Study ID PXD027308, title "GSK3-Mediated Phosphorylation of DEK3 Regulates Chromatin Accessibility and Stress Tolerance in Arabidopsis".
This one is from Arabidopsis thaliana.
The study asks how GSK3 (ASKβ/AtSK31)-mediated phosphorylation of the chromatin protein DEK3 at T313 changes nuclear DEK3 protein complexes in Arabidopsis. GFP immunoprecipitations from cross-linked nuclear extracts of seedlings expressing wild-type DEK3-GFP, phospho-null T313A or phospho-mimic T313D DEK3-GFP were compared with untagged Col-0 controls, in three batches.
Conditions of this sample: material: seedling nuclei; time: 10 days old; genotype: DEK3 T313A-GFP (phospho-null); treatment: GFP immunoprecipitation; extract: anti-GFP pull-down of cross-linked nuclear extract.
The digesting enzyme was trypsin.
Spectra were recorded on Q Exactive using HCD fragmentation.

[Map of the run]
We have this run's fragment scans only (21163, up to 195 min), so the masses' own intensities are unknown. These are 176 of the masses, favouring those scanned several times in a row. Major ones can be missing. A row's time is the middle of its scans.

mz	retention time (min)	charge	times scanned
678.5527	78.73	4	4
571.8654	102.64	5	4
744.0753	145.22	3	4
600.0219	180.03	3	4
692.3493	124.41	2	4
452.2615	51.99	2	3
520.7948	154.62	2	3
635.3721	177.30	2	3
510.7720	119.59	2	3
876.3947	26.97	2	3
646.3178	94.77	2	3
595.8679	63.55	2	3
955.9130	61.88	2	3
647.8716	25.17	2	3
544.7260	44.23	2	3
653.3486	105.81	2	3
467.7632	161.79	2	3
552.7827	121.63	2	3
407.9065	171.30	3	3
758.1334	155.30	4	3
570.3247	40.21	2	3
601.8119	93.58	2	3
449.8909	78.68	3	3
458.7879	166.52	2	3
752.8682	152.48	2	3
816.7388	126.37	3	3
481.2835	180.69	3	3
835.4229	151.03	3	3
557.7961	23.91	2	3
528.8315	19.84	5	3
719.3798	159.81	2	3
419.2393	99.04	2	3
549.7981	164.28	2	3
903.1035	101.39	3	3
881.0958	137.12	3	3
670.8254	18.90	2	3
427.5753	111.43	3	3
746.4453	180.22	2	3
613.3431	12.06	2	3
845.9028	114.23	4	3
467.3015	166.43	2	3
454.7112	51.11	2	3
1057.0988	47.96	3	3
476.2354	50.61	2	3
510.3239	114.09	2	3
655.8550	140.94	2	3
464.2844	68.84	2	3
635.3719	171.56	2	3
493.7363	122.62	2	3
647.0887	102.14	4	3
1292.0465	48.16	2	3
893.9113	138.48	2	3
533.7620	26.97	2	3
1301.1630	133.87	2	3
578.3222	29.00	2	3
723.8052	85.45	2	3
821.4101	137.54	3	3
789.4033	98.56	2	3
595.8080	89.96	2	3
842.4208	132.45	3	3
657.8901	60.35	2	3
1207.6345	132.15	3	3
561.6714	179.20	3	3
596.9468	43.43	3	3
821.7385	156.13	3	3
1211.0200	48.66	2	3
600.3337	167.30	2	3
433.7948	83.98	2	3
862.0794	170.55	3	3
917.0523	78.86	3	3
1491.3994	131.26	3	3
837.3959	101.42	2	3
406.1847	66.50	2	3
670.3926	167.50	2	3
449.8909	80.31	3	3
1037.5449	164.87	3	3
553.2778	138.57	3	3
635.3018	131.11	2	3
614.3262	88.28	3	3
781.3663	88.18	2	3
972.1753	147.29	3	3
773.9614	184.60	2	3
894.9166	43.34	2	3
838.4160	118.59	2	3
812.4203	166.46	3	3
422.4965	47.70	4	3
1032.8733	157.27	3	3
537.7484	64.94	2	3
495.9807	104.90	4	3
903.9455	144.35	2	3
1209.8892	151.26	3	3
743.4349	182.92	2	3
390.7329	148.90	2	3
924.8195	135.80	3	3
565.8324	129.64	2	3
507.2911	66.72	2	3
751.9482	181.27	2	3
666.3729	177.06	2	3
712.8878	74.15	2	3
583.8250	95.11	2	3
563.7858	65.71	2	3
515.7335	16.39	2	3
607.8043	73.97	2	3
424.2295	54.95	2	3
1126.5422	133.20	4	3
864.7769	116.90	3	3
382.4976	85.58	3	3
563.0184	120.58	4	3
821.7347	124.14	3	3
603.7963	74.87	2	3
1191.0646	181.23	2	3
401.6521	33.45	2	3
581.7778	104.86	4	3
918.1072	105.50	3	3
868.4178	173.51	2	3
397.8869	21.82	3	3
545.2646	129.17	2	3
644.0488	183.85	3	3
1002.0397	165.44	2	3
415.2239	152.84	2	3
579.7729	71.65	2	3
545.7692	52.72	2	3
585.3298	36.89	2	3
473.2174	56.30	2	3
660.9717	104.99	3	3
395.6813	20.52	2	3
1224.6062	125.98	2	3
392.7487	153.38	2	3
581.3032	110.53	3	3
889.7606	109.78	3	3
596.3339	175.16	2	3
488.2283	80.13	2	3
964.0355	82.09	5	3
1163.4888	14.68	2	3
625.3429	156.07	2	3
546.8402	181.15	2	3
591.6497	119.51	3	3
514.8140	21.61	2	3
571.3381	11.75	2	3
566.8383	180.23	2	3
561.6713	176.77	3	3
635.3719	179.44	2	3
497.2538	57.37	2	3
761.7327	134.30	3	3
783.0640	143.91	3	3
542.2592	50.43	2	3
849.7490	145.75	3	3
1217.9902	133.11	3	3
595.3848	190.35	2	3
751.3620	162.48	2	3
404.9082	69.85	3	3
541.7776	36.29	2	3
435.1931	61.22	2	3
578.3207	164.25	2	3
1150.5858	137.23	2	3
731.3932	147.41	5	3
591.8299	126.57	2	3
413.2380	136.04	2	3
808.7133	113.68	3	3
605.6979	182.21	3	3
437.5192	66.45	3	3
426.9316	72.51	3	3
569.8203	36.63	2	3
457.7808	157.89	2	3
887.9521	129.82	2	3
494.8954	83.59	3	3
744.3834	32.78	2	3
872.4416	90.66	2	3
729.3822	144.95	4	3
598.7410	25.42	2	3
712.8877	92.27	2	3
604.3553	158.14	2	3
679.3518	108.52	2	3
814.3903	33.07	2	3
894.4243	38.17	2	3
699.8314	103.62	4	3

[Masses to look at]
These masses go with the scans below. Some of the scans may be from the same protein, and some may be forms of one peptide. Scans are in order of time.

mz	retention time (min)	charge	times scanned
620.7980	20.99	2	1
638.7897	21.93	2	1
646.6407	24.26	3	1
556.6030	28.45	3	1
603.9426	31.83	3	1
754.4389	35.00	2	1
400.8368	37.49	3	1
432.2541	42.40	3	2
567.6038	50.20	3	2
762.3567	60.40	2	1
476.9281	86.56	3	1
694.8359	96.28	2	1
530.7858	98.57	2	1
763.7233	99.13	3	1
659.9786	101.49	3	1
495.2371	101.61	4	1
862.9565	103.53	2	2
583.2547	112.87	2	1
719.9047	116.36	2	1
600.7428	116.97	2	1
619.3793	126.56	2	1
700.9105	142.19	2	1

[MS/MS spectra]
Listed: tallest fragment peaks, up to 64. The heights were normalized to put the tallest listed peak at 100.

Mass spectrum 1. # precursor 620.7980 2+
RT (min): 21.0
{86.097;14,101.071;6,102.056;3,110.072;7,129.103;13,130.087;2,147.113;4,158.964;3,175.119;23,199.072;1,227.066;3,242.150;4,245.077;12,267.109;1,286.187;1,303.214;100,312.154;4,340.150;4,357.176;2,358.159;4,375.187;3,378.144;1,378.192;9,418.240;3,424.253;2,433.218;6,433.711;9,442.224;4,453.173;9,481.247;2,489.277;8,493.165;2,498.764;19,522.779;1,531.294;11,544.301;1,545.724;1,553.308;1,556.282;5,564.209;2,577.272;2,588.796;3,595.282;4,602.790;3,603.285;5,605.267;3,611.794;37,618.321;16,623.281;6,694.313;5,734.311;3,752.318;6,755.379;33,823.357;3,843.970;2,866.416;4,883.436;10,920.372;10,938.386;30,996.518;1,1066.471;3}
Peak annotations: y1 (147.113), y2 (303.214), y3 (418.240), b6 (694.313), b7 (823.357), b8 (938.386), y1-H2O (129.103), y1-NH3 (130.087), y2-NH3 (286.187), b8-H2O (920.372), p-H2O(2+) (611.794), immonium E (102.056)
Proposed peptide: VRVSDDEDRK and a sodium ion in place of a proton (+21.982 Da), position not fixed by the fragments
Probability correct: 40%
Other contenders: none close
Source protein: At1g80930/F23A5_23 (At1g80930, Q9SAG7), if the peptide is right

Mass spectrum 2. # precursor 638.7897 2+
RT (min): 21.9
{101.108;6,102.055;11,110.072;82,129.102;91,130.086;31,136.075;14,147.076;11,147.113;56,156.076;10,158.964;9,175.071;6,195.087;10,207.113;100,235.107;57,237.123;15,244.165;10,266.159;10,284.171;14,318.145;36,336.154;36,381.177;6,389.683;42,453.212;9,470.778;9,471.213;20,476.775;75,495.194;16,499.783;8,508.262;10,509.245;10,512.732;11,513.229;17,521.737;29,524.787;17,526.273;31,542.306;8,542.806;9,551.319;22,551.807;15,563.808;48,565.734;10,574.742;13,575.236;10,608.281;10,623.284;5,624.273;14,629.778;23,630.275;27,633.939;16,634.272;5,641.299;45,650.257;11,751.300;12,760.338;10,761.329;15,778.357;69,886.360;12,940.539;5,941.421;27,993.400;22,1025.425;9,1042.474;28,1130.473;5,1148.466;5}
Peak annotations: y1 (147.113), y2 (284.171), y5 (526.273), y6 (641.299), y7 (778.357), y7(2+) (389.683), y8 (941.421), y8(2+) (471.213), y9 (1042.474), y9(2+) (521.737), b2 (235.107), b3 (336.154), b6 (751.300), b9 (993.400), b10 (1130.473), b10(2+) (565.734), y1-H2O (129.102), y1-NH3 (130.086), y2-H2O (266.159), y5-NH3 (509.245), y6-H2O (623.284), y6-NH3 (624.273), y7-NH3 (761.329), y9-H2O(2+) (512.732), y9-NH3(2+) (513.229), b3-H2O (318.145), a2 (207.113), p-H2O(2+) (629.778), p-NH3(2+) (630.275), immonium K (101.108), immonium H (110.072), immonium Y (136.075)
Proposed peptide: SFTYHDGANHK
Probability correct: 99%
Other contenders: none close
Source protein: PWWP domain-containing protein 3 (PDP3, Q9FNE4)

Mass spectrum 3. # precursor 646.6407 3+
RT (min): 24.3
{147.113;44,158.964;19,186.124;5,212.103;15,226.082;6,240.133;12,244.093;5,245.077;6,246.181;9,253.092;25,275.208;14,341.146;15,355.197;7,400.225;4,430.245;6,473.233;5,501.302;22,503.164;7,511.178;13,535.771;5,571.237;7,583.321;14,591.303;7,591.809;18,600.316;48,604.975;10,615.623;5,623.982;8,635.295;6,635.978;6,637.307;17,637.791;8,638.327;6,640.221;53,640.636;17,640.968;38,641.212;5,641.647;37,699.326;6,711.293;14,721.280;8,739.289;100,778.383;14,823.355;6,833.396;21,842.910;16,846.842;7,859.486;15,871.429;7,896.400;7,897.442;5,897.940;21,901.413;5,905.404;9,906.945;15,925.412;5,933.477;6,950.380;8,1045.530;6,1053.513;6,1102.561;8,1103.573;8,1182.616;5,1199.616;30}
Peak annotations: y1 (147.113), y2 (275.208), y4 (501.302), y7 (859.486), y7(2+) (430.245), y9 (1102.561), y10 (1199.616), y10(2+) (600.316), b2 (253.092), b4 (511.178), b5 (640.221), b6 (739.289), b8 (950.380), b15(2+) (896.400), y10-H2O(2+) (591.303), y10-NH3(2+) (591.809), b6-H2O (721.280), b14-H2O(2+) (823.355), a6 (711.293), p-H2O(3+) (640.636), p-NH3(3+) (640.968), int. PN (212.103), int. NE-H2O (226.082), int. NE (244.093), int. DE (245.077), int. PNE (341.146), int. EKP (355.197), int. DEEE (503.164), int. PNETE (571.237), int. PNETEK (699.326), y9+i (1103.573)
Proposed peptide: HDEEEVPNETEKPEKK
Probability correct: 99%
Other contenders: none close
Source protein: PWWP domain-containing protein 3 (PDP3, Q9FNE4)

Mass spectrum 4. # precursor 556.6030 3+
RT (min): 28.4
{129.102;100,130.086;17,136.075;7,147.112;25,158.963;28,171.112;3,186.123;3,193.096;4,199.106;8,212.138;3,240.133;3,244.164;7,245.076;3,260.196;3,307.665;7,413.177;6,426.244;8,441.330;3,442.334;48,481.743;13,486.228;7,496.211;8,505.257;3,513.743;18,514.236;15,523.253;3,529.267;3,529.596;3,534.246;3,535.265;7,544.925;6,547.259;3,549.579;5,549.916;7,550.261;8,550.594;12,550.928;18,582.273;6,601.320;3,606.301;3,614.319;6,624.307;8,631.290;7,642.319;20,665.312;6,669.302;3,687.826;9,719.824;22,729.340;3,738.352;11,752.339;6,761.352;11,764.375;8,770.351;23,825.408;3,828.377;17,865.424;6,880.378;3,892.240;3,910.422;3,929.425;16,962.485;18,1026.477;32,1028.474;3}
Peak annotations: y1 (147.112), y2 (260.196), y5 (665.312), y6 (828.377), y7 (929.425), y8 (1026.477), y8(2+) (513.743), y9(2+) (582.273), y11(2+) (669.302), y12(2+) (719.824), y13(2+) (770.351), b5 (505.257), b6 (642.319), b11(2+) (631.290), b13(2+) (761.352), y1-H2O (129.102), y1-NH3 (130.086), y5-CH4SO (601.320), y6-CH4SO (764.375), y7-CH4SO (865.424), y8-CH4SO (962.485), y8-CH4SO(2+) (481.743), y12-CH4SO(2+) (687.826), y13-CH4SO(2+) (738.352), b2-H2O (212.138), b6-H2O (624.307), b13-H2O(2+) (752.339), a6 (614.319), p-CH4SO(3+) (535.265), p-H2O(3+) (550.594), p-NH3(3+) (550.928), int. PT-CO (171.112), int. PT (199.106), int. TSSH (413.177), immonium Y (136.075)
Proposed peptide: KTTSSHPTYEEM(ox)IK
Probability correct: 99%
Other contenders: none close
Source protein: Histone H1.2 (At2g30620, P26569)

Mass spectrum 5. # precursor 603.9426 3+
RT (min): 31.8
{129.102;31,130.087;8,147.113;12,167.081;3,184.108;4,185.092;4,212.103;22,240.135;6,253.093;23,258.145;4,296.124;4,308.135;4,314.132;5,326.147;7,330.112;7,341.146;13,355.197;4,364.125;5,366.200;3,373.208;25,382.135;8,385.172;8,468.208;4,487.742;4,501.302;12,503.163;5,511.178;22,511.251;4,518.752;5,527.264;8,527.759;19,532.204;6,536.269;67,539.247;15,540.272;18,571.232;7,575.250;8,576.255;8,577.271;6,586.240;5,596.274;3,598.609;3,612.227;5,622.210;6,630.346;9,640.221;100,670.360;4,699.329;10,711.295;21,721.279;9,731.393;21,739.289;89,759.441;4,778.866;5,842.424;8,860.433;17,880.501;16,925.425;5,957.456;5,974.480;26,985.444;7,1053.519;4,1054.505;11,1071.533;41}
Relative to scan 3, the neutral mass is about 128.09 Da lighter. Shared peaks include that scan's b2, b4, b5, b6 and y1. Shifted by that mass, divided by the ion's charge: that scan's y4 to 373.208 (y3 here), y7 to 731.393 (y6 here), y7(2+) to 366.200 (y6(2+) here), y9 to 974.480 (y8 here), y10 to 1071.533 (y9 here).
Peak annotations: y1 (147.113), y3 (373.208), y4 (501.302), y5 (630.346), y6 (731.393), y6(2+) (366.200), y7 (860.433), y8 (974.480), y8(2+) (487.742), y9 (1071.533), y9(2+) (536.269), b2 (253.093), b3 (382.135), b4 (511.178), b5 (640.221), b6 (739.289), y1-H2O (129.102), y1-NH3 (130.087), y2-H2O (258.145), y3-H2O (355.197), y7-H2O (842.424), y8-NH3 (957.456), y9-H2O (1053.519), y9-NH3 (1054.505), y9-H2O(2+) (527.264), y9-NH3(2+) (527.759), b3-H2O (364.125), b5-H2O (622.210), b6-H2O (721.279), a5 (612.227), a6 (711.295), int. PN-CO (184.108), int. PN (212.103), int. PNE (341.146), int. DEEE (503.163), int. PNETE (571.232), int. PNETEK (699.329)
Proposed peptide: HDEEEVPNETEKPEK
Probability correct: 99%
Other contenders: none close
Source protein: PWWP domain-containing protein 3 (PDP3, Q9FNE4)

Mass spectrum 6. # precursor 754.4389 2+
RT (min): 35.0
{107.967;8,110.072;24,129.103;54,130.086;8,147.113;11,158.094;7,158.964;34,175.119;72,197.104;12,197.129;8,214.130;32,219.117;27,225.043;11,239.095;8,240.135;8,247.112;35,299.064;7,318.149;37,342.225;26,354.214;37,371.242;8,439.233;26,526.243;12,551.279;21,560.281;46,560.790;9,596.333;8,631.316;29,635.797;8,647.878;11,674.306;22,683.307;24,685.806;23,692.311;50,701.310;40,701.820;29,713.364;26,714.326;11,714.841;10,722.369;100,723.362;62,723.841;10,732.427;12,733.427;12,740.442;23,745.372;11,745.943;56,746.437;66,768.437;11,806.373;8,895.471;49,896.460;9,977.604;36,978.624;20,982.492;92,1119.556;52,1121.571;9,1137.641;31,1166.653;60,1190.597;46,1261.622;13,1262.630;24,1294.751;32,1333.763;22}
Peak annotations: y1 (175.119), y3 (371.242), y7 (740.442), y11 (1166.653), y12 (1294.751), y12(2+) (647.878), b2 (214.130), b3 (342.225), b7 (768.437), b11 (1137.641), b13 (1333.763), y1-NH3 (158.094), y3-NH3 (354.214), b2-NH3 (197.104)
Proposed peptide: GRKPTVEVAAQPVR
Probability correct: 90%
Other contenders: none close
Source protein: Putative DNA-binding protein At1g48610 (At1g48610, Q94AD1)

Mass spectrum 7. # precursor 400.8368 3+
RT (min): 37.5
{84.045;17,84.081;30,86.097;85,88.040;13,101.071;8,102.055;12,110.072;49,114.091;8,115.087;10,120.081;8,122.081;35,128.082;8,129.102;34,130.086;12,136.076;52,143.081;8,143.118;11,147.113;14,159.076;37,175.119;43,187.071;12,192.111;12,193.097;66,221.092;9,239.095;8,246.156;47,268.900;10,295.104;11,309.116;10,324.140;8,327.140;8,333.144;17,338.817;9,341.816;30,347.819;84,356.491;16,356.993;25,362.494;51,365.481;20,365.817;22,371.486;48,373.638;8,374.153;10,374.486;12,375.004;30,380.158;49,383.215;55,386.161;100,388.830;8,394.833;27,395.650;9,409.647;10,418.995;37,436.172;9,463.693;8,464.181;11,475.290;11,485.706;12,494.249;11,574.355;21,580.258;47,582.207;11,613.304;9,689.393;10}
Peak annotations: -
Proposed peptide: no confident match

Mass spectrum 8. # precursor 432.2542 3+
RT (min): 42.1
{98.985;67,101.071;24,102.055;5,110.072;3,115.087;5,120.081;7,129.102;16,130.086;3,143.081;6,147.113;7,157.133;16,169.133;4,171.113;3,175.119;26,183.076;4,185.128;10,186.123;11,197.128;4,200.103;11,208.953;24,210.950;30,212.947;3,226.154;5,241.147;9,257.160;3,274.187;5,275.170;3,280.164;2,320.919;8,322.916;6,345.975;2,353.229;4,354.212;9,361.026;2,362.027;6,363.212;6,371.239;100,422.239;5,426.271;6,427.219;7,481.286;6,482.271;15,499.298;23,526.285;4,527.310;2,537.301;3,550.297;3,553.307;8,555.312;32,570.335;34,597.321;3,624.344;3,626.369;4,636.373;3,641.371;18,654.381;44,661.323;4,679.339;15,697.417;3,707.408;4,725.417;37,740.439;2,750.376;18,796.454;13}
Compared with scan 6, the neutral mass is about 213.12 Da lighter. Recurring here: that scan's y1, y3 and y7. Shifted by that mass: that scan's b7 to 555.312 (b5 here).
Peak annotations: y1 (175.119), y2 (274.187), y3 (371.239), y3(2+) (186.123), y4 (499.298), y5 (570.335), y6 (641.371), y7 (740.439), b2 (226.154), b4 (426.271), b5 (555.312), b6 (654.381), b7 (725.417), b7(2+) (363.212), b8 (796.454), y2-NH3 (257.160), y3-H2O (353.229), y3-NH3 (354.212), y4-H2O (481.286), y4-NH3 (482.271), y5-NH3 (553.307), y6-NH3 (624.344), b5-H2O (537.301), b6-H2O (636.373), b7-H2O (707.408), int. AA-CO (115.087), int. AA (143.081), int. PV-CO (169.133), int. VA (171.113), int. PV (197.128), int. AQ (200.103), int. PTVE (427.219), int. PTVEV (526.285), int. PTVEVA (597.321), immonium Q (101.071), immonium E (102.055)
Proposed peptide: KPTVEVAAQPVR
Probability correct: 99%
Other contenders: none close
Source protein: Putative DNA-binding protein At1g48610 (At1g48610, Q94AD1)

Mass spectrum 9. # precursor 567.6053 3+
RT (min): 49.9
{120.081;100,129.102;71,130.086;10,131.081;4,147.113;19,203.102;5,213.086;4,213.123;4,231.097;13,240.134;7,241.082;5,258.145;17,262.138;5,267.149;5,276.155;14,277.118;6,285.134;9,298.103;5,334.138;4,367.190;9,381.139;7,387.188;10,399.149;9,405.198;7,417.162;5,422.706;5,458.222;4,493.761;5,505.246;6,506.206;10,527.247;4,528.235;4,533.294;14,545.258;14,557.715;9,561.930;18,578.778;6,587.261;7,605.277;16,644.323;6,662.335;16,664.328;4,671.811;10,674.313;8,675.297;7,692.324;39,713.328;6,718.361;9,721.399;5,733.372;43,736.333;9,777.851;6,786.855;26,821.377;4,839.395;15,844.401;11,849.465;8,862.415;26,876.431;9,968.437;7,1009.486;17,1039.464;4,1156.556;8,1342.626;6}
Peak annotations: y1 (147.113), y2 (276.155), y3 (405.198), y3(2+) (203.102), y4 (533.294), y4(2+) (267.149), y5 (662.335), y6 (733.372), y6(2+) (367.190), y7 (862.415), y8 (1009.486), y8(2+) (505.246), y9 (1156.556), y9(2+) (578.778), y11 (1342.626), y11(2+) (671.811), y12(2+) (736.333), y13(2+) (786.855), b5 (545.258), b6 (692.324), b7 (839.395), b8 (968.437), b9 (1039.464), b12(2+) (713.328), b13(2+) (777.851), y1-H2O (129.102), y1-NH3 (130.086), y2-H2O (258.145), y3-H2O (387.188), y5-H2O (644.323), y7-H2O (844.401), y7-H2O(2+) (422.706), b2-NH3 (213.123), b5-H2O (527.247), b5-NH3 (528.235), b6-H2O (674.313), b6-NH3 (675.297), b7-H2O (821.377), a6 (664.328), p-NH3(3+) (561.930), int. TE-H2O (213.086), int. TE (231.097), int. EF (277.118), int. GEF (334.138), int. TEGE (417.162), int. EAEK (458.222), immonium F (120.081)
Proposed peptide: KTEGEFFEAEKEEK
Probability correct: 99%
Other contenders: none close
Source protein: Large ribosomal subunit protein eL6y (RPL6B, Q9C9C6) (or a close relative)

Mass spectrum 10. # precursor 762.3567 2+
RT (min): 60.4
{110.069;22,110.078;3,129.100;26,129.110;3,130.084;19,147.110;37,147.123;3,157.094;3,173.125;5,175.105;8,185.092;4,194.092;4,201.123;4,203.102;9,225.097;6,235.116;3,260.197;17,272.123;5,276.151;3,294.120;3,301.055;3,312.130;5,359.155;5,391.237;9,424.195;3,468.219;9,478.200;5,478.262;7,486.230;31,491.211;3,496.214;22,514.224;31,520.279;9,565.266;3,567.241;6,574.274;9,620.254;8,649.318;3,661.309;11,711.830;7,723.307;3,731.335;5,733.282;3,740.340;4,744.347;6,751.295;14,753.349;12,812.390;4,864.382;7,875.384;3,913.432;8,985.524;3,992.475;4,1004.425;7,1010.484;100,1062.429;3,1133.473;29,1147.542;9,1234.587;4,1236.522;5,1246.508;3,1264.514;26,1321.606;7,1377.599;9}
Peak annotations: y1 (147.110), y2 (260.197), y3 (391.237), y4 (520.279), y5 (649.318), y6 (812.390), y7 (913.432), y8 (1010.484), y9 (1147.542), y9(2+) (574.274), y10 (1234.587), y11 (1321.606), y11(2+) (661.309), y12(2+) (711.830), b2 (203.102), b5 (514.224), b8 (875.384), b9 (1004.425), b10 (1133.473), b10(2+) (567.241), b11 (1264.514), b12 (1377.599), y1-NH3 (130.084), y8-H2O (992.475), y9-H2O(2+) (565.266), b2-H2O (185.092), b3-H2O (272.123), b4-H2O (359.155), b5-H2O (496.214), b11-H2O (1246.508), a2 (175.105), a5 (486.230), a11 (1236.522), p-H2O(2+) (753.349), int. SH (225.097), int. SSH-H2O (294.120), int. SSH (312.130), int. PTYE (491.211), int. PTYEE (620.254), int. PTYEEM (751.295), immonium H (110.069)
Proposed peptide: TTSSHPTYEEMIK
Probability correct: 99%
Other contenders: none close
Source protein: Histone H1.2 (At2g30620, P26569)

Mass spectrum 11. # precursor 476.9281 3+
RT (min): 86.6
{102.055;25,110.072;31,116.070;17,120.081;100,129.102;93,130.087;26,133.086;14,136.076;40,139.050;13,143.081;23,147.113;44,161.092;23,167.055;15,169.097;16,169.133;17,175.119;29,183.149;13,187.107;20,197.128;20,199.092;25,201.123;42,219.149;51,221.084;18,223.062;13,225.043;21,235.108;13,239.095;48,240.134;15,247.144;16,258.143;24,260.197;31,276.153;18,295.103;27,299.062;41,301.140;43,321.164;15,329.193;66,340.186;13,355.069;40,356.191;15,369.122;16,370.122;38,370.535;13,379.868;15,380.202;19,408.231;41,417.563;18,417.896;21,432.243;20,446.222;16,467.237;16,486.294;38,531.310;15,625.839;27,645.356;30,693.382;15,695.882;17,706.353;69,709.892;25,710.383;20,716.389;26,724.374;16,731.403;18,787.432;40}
Peak annotations: y1 (147.113), y2 (260.197), y4 (432.243), y5 (531.310), y6 (645.356), y7 (716.389), y8 (787.432), b5 (446.222), y1-H2O (129.102), y1-NH3 (130.087), a2 (161.092)
Proposed peptide: STSVAPVAANVGDLK
Probability correct: 99%
Other contenders: none close
Source protein: Putative DNA-binding protein At1g48610 (At1g48610, Q94AD1)

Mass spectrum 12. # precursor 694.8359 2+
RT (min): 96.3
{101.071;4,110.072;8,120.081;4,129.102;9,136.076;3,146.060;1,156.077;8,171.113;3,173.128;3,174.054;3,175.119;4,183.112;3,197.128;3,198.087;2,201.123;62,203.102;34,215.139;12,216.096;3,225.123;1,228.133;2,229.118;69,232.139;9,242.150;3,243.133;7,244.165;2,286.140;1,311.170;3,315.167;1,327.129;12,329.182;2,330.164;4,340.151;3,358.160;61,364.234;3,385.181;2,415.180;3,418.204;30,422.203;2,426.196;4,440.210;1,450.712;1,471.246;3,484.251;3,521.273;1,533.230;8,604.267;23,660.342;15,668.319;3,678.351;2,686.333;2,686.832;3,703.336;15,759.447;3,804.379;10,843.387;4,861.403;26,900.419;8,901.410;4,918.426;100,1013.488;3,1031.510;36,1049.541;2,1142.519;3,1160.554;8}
Peak annotations: y1 (175.119), y2 (232.139), y4 (418.204), y5 (533.230), y6 (604.267), y7 (703.336), y8 (804.379), y9 (861.403), y10 (918.426), y11 (1031.510), y12 (1160.554), b2 (229.118), b3 (358.160), b4 (471.246), b7 (686.333), y9-H2O (843.387), y9-H2O(2+) (422.203), y10-H2O (900.419), y10-H2O(2+) (450.712), b3-H2O (340.151), b7-H2O (668.319), a2 (201.123), a3 (330.164), int. IG (171.113), int. GGT-H2O (198.087), int. LE-CO (215.139), int. GGT (216.096), int. LE-H2O (225.123), int. IGG (228.133), int. LE (243.133), int. VAD (286.140), int. GGTV (315.167), int. IGGT (329.182)
Proposed peptide: DLEIGGTVADGEGR
Probability correct: 99%
Other contenders: none close
Source protein: At1g80930/F23A5_23 (At1g80930, Q9SAG7)

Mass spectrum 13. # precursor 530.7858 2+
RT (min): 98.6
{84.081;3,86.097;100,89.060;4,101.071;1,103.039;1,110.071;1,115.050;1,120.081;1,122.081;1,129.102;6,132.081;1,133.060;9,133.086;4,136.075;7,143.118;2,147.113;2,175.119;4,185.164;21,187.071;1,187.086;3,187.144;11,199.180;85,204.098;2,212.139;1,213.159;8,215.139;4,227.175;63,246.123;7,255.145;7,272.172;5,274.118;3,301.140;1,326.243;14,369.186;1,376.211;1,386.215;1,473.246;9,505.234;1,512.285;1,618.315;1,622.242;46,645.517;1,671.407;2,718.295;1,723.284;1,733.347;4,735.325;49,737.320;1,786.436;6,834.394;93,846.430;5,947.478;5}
Peak annotations: y1 (175.119), y2 (272.172), y3 (386.215), y4 (473.246), y5 (622.242), y6 (735.325), y7 (834.394), y8 (947.478), b2 (227.175), b3 (326.243), y2-NH3 (255.145), y3-NH3 (369.186), y6-NH3 (718.295), a2 (199.180), int. IV-CO (185.164), int. IV (213.159), immonium L/I (86.097)
Proposed peptide: IIVIC[+45.9877]SNPR
Probability correct: 90%
Other contenders: none close
Source protein: Large ribosomal subunit protein bL36c (rpl36, P62117)

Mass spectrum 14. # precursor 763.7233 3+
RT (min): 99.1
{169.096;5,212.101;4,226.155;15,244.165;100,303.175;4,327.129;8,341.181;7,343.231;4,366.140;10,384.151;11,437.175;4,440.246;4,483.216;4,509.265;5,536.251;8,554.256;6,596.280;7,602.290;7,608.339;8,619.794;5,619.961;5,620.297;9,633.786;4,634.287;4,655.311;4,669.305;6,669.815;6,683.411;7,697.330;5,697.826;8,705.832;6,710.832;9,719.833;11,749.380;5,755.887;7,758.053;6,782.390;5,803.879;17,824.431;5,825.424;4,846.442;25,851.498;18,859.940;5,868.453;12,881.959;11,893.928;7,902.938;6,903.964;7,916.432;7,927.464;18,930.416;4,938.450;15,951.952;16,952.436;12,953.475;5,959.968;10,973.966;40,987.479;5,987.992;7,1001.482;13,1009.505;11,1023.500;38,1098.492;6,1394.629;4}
Peak annotations: -
Proposed peptide: no reliable match

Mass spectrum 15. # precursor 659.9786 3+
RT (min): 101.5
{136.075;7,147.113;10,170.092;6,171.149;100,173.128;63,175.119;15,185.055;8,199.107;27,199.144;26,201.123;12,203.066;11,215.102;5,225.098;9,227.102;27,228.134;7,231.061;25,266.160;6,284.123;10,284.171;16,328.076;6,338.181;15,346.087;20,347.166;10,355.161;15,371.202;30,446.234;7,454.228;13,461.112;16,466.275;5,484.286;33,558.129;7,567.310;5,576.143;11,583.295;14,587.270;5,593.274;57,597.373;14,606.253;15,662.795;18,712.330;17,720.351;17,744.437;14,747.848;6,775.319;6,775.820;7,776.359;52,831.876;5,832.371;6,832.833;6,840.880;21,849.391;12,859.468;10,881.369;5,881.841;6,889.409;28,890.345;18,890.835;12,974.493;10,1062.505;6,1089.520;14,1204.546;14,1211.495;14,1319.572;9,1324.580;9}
Peak annotations: y1 (175.119), y3 (347.166), y4 (446.234), y5 (583.295), y6 (720.351), y7 (849.391), y9 (1062.505), y10 (1211.495), y10(2+) (606.253), y11 (1324.580), y11(2+) (662.795), y12(2+) (712.330), y13(2+) (747.848), y14(2+) (776.359), y15(2+) (840.880), y16(2+) (889.409), y16(3+) (593.274), b2 (201.123), y7-NH3 (832.371), y15-H2O(2+) (831.876), a2 (173.128), int. GAV (228.134), int. PEG (284.123), int. PEGA (355.161), int. PEGAV (454.228), int. PEGAVI (567.310)
Proposed peptide: SIPEGAVIC[+45.9877]NVEHHVGDR
Probability correct: 90%
Other contenders: none close
Source protein: Large ribosomal subunit protein uL2x (RPL8C, Q42064)

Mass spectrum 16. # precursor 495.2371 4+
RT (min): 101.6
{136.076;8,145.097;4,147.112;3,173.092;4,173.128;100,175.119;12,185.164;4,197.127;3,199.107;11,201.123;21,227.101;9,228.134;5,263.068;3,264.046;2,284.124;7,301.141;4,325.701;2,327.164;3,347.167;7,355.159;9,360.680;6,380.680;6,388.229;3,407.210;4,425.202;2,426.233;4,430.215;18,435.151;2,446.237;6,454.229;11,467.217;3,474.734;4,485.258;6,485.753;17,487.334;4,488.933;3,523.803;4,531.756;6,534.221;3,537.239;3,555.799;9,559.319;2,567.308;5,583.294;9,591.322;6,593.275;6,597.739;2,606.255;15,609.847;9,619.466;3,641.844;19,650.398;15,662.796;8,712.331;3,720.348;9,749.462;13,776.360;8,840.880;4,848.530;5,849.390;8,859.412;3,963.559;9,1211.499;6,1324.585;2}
The same neutral mass as scan 15, in a different charge state and at about the same time. Recurring here: scan 15's y10, y10(2+), y11, y11(2+), y12(2+), y14(2+), y15(2+) and y16(3+).
Peak annotations: y1 (175.119), y3 (347.167), y4 (446.237), y5 (583.294), y6 (720.348), y6(2+) (360.680), y7 (849.390), y7(2+) (425.202), y8(2+) (474.734), y9(2+) (531.756), y10 (1211.499), y10(2+) (606.255), y11 (1324.585), y11(2+) (662.796), y12(2+) (712.331), y14(2+) (776.360), y15(2+) (840.880), y16(3+) (593.275), b2 (201.123), y10-NH3(2+) (597.739), a2 (173.128), int. PE-CO (199.107), int. PE (227.101), int. GAV (228.134), int. C[+45.9877]N (264.046), int. PEG (284.124), int. PEGA (355.159), int. PEGAV (454.229)
Proposed peptide: SIPEGAVIC[+45.9877]NVEHHVGDR
Probability correct: 90%
Other contenders: none close
Source protein: Large ribosomal subunit protein uL2x (RPL8C, Q42064)

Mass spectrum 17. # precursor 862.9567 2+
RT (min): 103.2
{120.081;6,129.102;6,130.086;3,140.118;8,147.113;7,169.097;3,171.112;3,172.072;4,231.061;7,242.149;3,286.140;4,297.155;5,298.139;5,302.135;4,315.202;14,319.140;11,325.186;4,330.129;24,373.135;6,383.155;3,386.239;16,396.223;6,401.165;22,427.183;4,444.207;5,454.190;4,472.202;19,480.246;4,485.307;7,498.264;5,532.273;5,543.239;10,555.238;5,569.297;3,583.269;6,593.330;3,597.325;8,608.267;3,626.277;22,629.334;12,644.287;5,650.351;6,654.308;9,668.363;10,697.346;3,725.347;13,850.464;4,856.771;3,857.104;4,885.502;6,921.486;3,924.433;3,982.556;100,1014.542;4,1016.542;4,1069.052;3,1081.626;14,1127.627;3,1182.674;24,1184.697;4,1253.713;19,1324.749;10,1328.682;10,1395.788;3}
Peak annotations: y1 (147.113), y3 (315.202), y4 (386.239), y5 (485.307), y9 (885.502), y10 (982.556), y11 (1081.626), y12 (1182.674), y13 (1253.713), y14 (1324.749), y15 (1395.788), b2 (231.061), b3 (330.129), b4 (401.165), b5 (472.202), b6 (543.239), b7 (644.287), y1-H2O (129.102), y1-NH3 (130.086), b4-H2O (383.155), b5-H2O (454.190), b7-H2O (626.277), b8-H2O (725.347), a3 (302.135), a5 (444.207), int. PA (169.097), int. VA (171.112), int. VAA (242.149), int. DVA (286.140), int. PAE (298.139), int. PAETVV (597.325)
Proposed peptide: DDVAAATVPAETVVAPAK
Probability correct: 99%
Other contenders: none close
Source protein: Putative DNA-binding protein At1g48610 (At1g48610, Q94AD1)

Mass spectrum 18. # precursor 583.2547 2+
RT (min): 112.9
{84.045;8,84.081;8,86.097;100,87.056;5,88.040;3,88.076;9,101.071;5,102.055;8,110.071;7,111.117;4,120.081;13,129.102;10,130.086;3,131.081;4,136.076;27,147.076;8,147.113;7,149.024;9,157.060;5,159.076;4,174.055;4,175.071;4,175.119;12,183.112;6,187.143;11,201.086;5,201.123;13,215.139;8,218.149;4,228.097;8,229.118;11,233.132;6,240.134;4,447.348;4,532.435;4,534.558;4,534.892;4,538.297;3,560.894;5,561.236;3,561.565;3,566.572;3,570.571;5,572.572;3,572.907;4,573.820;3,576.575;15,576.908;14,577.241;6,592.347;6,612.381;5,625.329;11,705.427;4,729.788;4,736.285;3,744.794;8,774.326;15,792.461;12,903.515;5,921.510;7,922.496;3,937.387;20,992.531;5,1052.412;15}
Peak annotations: y1 (175.119), y4 (538.297), y5 (625.329), y6 (774.326), y7 (937.387), y8 (1052.412), b2 (229.118), a2 (201.123), immonium L/I (86.097), immonium D (88.040), immonium Y (136.076)
Proposed peptide: IDYC[+45.9877]SYTVR
Probability correct: 90%
Other contenders: none close
Source protein: Small ribosomal subunit protein uS3c (rps3, P56798)

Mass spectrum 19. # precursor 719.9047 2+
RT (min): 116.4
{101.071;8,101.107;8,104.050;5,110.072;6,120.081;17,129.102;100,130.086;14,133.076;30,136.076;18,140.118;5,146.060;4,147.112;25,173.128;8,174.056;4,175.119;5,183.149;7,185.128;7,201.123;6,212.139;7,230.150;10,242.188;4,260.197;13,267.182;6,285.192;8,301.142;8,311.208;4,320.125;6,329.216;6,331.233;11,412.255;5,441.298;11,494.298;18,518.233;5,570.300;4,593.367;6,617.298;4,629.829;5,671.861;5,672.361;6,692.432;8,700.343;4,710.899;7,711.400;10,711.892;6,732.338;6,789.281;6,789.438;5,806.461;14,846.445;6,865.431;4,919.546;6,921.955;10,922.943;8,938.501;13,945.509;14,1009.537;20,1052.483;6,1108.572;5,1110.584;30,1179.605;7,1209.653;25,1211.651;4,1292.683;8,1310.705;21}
Peak annotations: y1 (147.112), y2 (260.197), y3 (331.233), y4 (494.298), y5 (593.367), y6 (692.432), y8 (938.501), y9 (1009.537), y10 (1110.584), y11 (1209.653), y12 (1310.705), b2 (230.150), b3 (329.216), b8 (846.445), b9 (945.509), b10 (1108.572), b11 (1179.605), b12 (1292.683), y1-H2O (129.102), y1-NH3 (130.086), y2-H2O (242.188), b2-H2O (212.139), b3-H2O (311.208), b4-H2O (412.255), a1 (101.107), p-H2O(2+) (710.899), int. TV-CO (173.128), int. AL (185.128), int. TV (201.123), immonium Y (136.076), p-H2O(2+)+i (711.400)
Proposed peptide: KTVTAMDVVYALK
Probability correct: 99%
Other contenders: none close
Source protein: Histone H4 (At1g07660, P59259)

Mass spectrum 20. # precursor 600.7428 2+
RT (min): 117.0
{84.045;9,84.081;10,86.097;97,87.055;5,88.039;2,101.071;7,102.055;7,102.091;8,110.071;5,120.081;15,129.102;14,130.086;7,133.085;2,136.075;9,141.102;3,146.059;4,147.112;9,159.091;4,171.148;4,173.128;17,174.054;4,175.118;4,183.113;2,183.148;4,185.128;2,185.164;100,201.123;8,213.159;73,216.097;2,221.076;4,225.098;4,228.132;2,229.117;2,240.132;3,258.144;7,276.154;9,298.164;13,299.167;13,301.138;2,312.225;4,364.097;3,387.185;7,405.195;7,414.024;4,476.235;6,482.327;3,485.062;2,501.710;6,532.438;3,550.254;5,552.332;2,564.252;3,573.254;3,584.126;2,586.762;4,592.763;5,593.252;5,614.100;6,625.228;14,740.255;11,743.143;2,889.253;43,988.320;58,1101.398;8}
Peak annotations: y1 (147.112), y2 (276.154), y3 (405.195), y4 (476.235), y5 (625.228), y6 (740.255), y7 (889.253), y8 (988.320), y9 (1101.398), b2 (213.159), b3 (312.225), y1-H2O (129.102), y1-NH3 (130.086), y2-H2O (258.144), y3-H2O (387.185), a2 (185.164), int. VC[+45.9877]D (364.097), int. C[+45.9877]DC[+45.9877] (414.024), int. C[+45.9877]DC[+45.9877]A (485.062), immonium E-H2O (84.045), immonium K-NH3 (84.081), immonium L/I (86.097), immonium D (88.039), immonium E (102.055)
Proposed peptide: VLVC[+45.9877]DC[+45.9877]AEEK
Probability correct: 90%
Other contenders: none close
Source protein: PWWP domain-containing protein 3 (PDP3, Q9FNE4)

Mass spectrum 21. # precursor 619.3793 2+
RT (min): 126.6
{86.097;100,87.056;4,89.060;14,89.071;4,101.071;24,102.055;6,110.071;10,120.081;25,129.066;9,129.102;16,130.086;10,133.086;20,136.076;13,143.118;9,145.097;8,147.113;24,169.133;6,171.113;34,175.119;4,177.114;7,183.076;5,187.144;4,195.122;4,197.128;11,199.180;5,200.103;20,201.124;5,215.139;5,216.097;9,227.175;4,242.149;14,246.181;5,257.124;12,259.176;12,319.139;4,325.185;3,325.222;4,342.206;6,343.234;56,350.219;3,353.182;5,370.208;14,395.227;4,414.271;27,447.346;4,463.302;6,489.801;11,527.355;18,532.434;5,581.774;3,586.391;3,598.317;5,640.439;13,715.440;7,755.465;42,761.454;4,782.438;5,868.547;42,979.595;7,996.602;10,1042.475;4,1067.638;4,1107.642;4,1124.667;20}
Peak annotations: y1 (147.113), y2 (246.181), y3 (343.234), y4 (414.271), y5 (527.355), y6 (640.439), y7 (755.465), y8 (868.547), y9 (996.602), y10 (1067.638), y11 (1124.667), b2 (171.113), b3 (242.149), b4 (370.208), b6 (598.317), y1-H2O (129.102), y1-NH3 (130.086), y3-H2O (325.222), y9-H2O(2+) (489.801), y11-NH3 (1107.642), b4-NH3 (353.182), a2 (143.118), int. GA (129.066), int. PV-CO (169.133), int. PV (197.128), int. IL-CO (199.180), int. AQ (200.103), int. IL (227.175), int. GAQ (257.124), immonium L/I (86.097), immonium Q (101.071)
Proposed peptide: LGAQLDILAPVK
Probability correct: 99%
Other contenders: none close
Source protein: Large ribosomal subunit protein uL13w (RPL13AD, Q9FKC0)

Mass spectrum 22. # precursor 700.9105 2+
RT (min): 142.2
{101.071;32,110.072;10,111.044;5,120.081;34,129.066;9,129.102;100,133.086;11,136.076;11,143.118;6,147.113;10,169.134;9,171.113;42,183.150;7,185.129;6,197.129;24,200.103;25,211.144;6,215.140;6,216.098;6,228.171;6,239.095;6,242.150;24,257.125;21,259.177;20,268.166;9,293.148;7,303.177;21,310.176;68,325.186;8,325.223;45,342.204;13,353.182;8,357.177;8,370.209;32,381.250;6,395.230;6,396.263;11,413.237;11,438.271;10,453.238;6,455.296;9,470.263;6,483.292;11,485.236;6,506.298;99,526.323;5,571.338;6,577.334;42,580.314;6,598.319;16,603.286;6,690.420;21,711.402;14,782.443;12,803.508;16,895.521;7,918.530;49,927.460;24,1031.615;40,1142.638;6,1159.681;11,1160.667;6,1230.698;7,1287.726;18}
Compared with scan 21, the neutral mass is about 163.06 Da heavier. The peaks in common include scan 21's b2, b3, b4 and b6. Shifted by that mass: scan 21's y1 to 310.176 (y2 here), y3 to 506.298 (y4 here), y4 to 577.334 (y5 here), y5 to 690.420 (y6 here), y6 to 803.508 (y7 here).
Peak annotations: y2 (310.176), y4 (506.298), y5 (577.334), y6 (690.420), y7 (803.508), y8 (918.530), y9 (1031.615), y10 (1159.681), y12 (1287.726), b2 (171.113), b3 (242.150), b4 (370.209), b5 (483.292), b6 (598.319), b7 (711.402), b9 (895.521), y2-NH3 (293.148), y10-NH3 (1142.638), y10-H2O(2+) (571.338), b4-NH3 (353.182), b6-H2O (580.314), a2 (143.118), a5 (455.296), int. GA (129.066), int. PV-CO (169.134), int. LA (185.129), int. PV (197.129), int. AQ (200.103), int. VK (228.171), int. GAQ (257.125), int. APV (268.166), int. PVK (325.223), int. LDI (342.204), int. QLD (357.177), int. LAPV (381.250), int. APVK (396.263), int. DILA (413.237), int. QLDI (470.263), immonium Q (101.071), immonium Y (136.076)
Proposed peptide: LGAQLDILAPVKY
Probability correct: 99%
Other contenders: none close
Source protein: Large ribosomal subunit protein uL13w (RPL13AD, Q9FKC0)

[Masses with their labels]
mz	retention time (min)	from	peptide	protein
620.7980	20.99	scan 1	VRVSDDEDRK + a sodium ion in place of a proton (+21.982 Da) (site open) (only a guess)	At1g80930/F23A5_23 (Q9SAG7), if the peptide is right
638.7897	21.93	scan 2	SFTYHDGANHK	PDP3
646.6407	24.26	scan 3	HDEEEVPNETEKPEKK	PDP3
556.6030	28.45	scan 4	KTTSSHPTYEEM(ox)IK	At2g30620
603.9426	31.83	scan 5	HDEEEVPNETEKPEK	PDP3
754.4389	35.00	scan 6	GRKPTVEVAAQPVR	At1g48610
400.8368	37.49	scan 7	unknown	-
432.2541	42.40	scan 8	KPTVEVAAQPVR	At1g48610
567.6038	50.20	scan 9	KTEGEFFEAEKEEK	RPL6B (or a close relative)
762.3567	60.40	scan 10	TTSSHPTYEEMIK	At2g30620
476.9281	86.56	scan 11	STSVAPVAANVGDLK	At1g48610
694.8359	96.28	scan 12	DLEIGGTVADGEGR	At1g80930/F23A5_23 (Q9SAG7)
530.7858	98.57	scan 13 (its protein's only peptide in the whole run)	IIVIC[+45.9877]SNPR	rpl36 (rests on one peptide)
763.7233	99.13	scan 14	unknown	-
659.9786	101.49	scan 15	SIPEGAVIC[+45.9877]NVEHHVGDR	RPL8C
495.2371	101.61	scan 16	SIPEGAVIC[+45.9877]NVEHHVGDR	RPL8C
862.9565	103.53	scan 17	DDVAAATVPAETVVAPAK	At1g48610
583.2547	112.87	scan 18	IDYC[+45.9877]SYTVR	rps3
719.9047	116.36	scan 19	KTVTAMDVVYALK	At1g07660
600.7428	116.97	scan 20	VLVC[+45.9877]DC[+45.9877]AEEK	PDP3
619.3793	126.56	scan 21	LGAQLDILAPVK	RPL13AD
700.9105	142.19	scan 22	LGAQLDILAPVKY	RPL13AD

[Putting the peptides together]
- Scans 2, 3, 5 and 20: 4 peptides of PWWP domain-containing protein 3 (PDP3, Q9FNE4). These scans cover residues 219-228, 660-670 and 828-843 of its 1008 residues.
- Scans 4 and 10: 2 peptides of Histone H1.2 (At2g30620, P26569). These scans cover residues 57-70 of its 273 residues.
- Scans 6, 8, 11 and 17: 4 peptides of Putative DNA-binding protein At1g48610 (At1g48610, Q94AD1). These scans cover residues 126-143, 146-159 and 164-178 of its 212 residues.
- Scans 21 and 22: 2 peptides of Large ribosomal subunit protein uL13w (RPL13AD, Q9FKC0). These scans cover residues 194-206 of its 206 residues.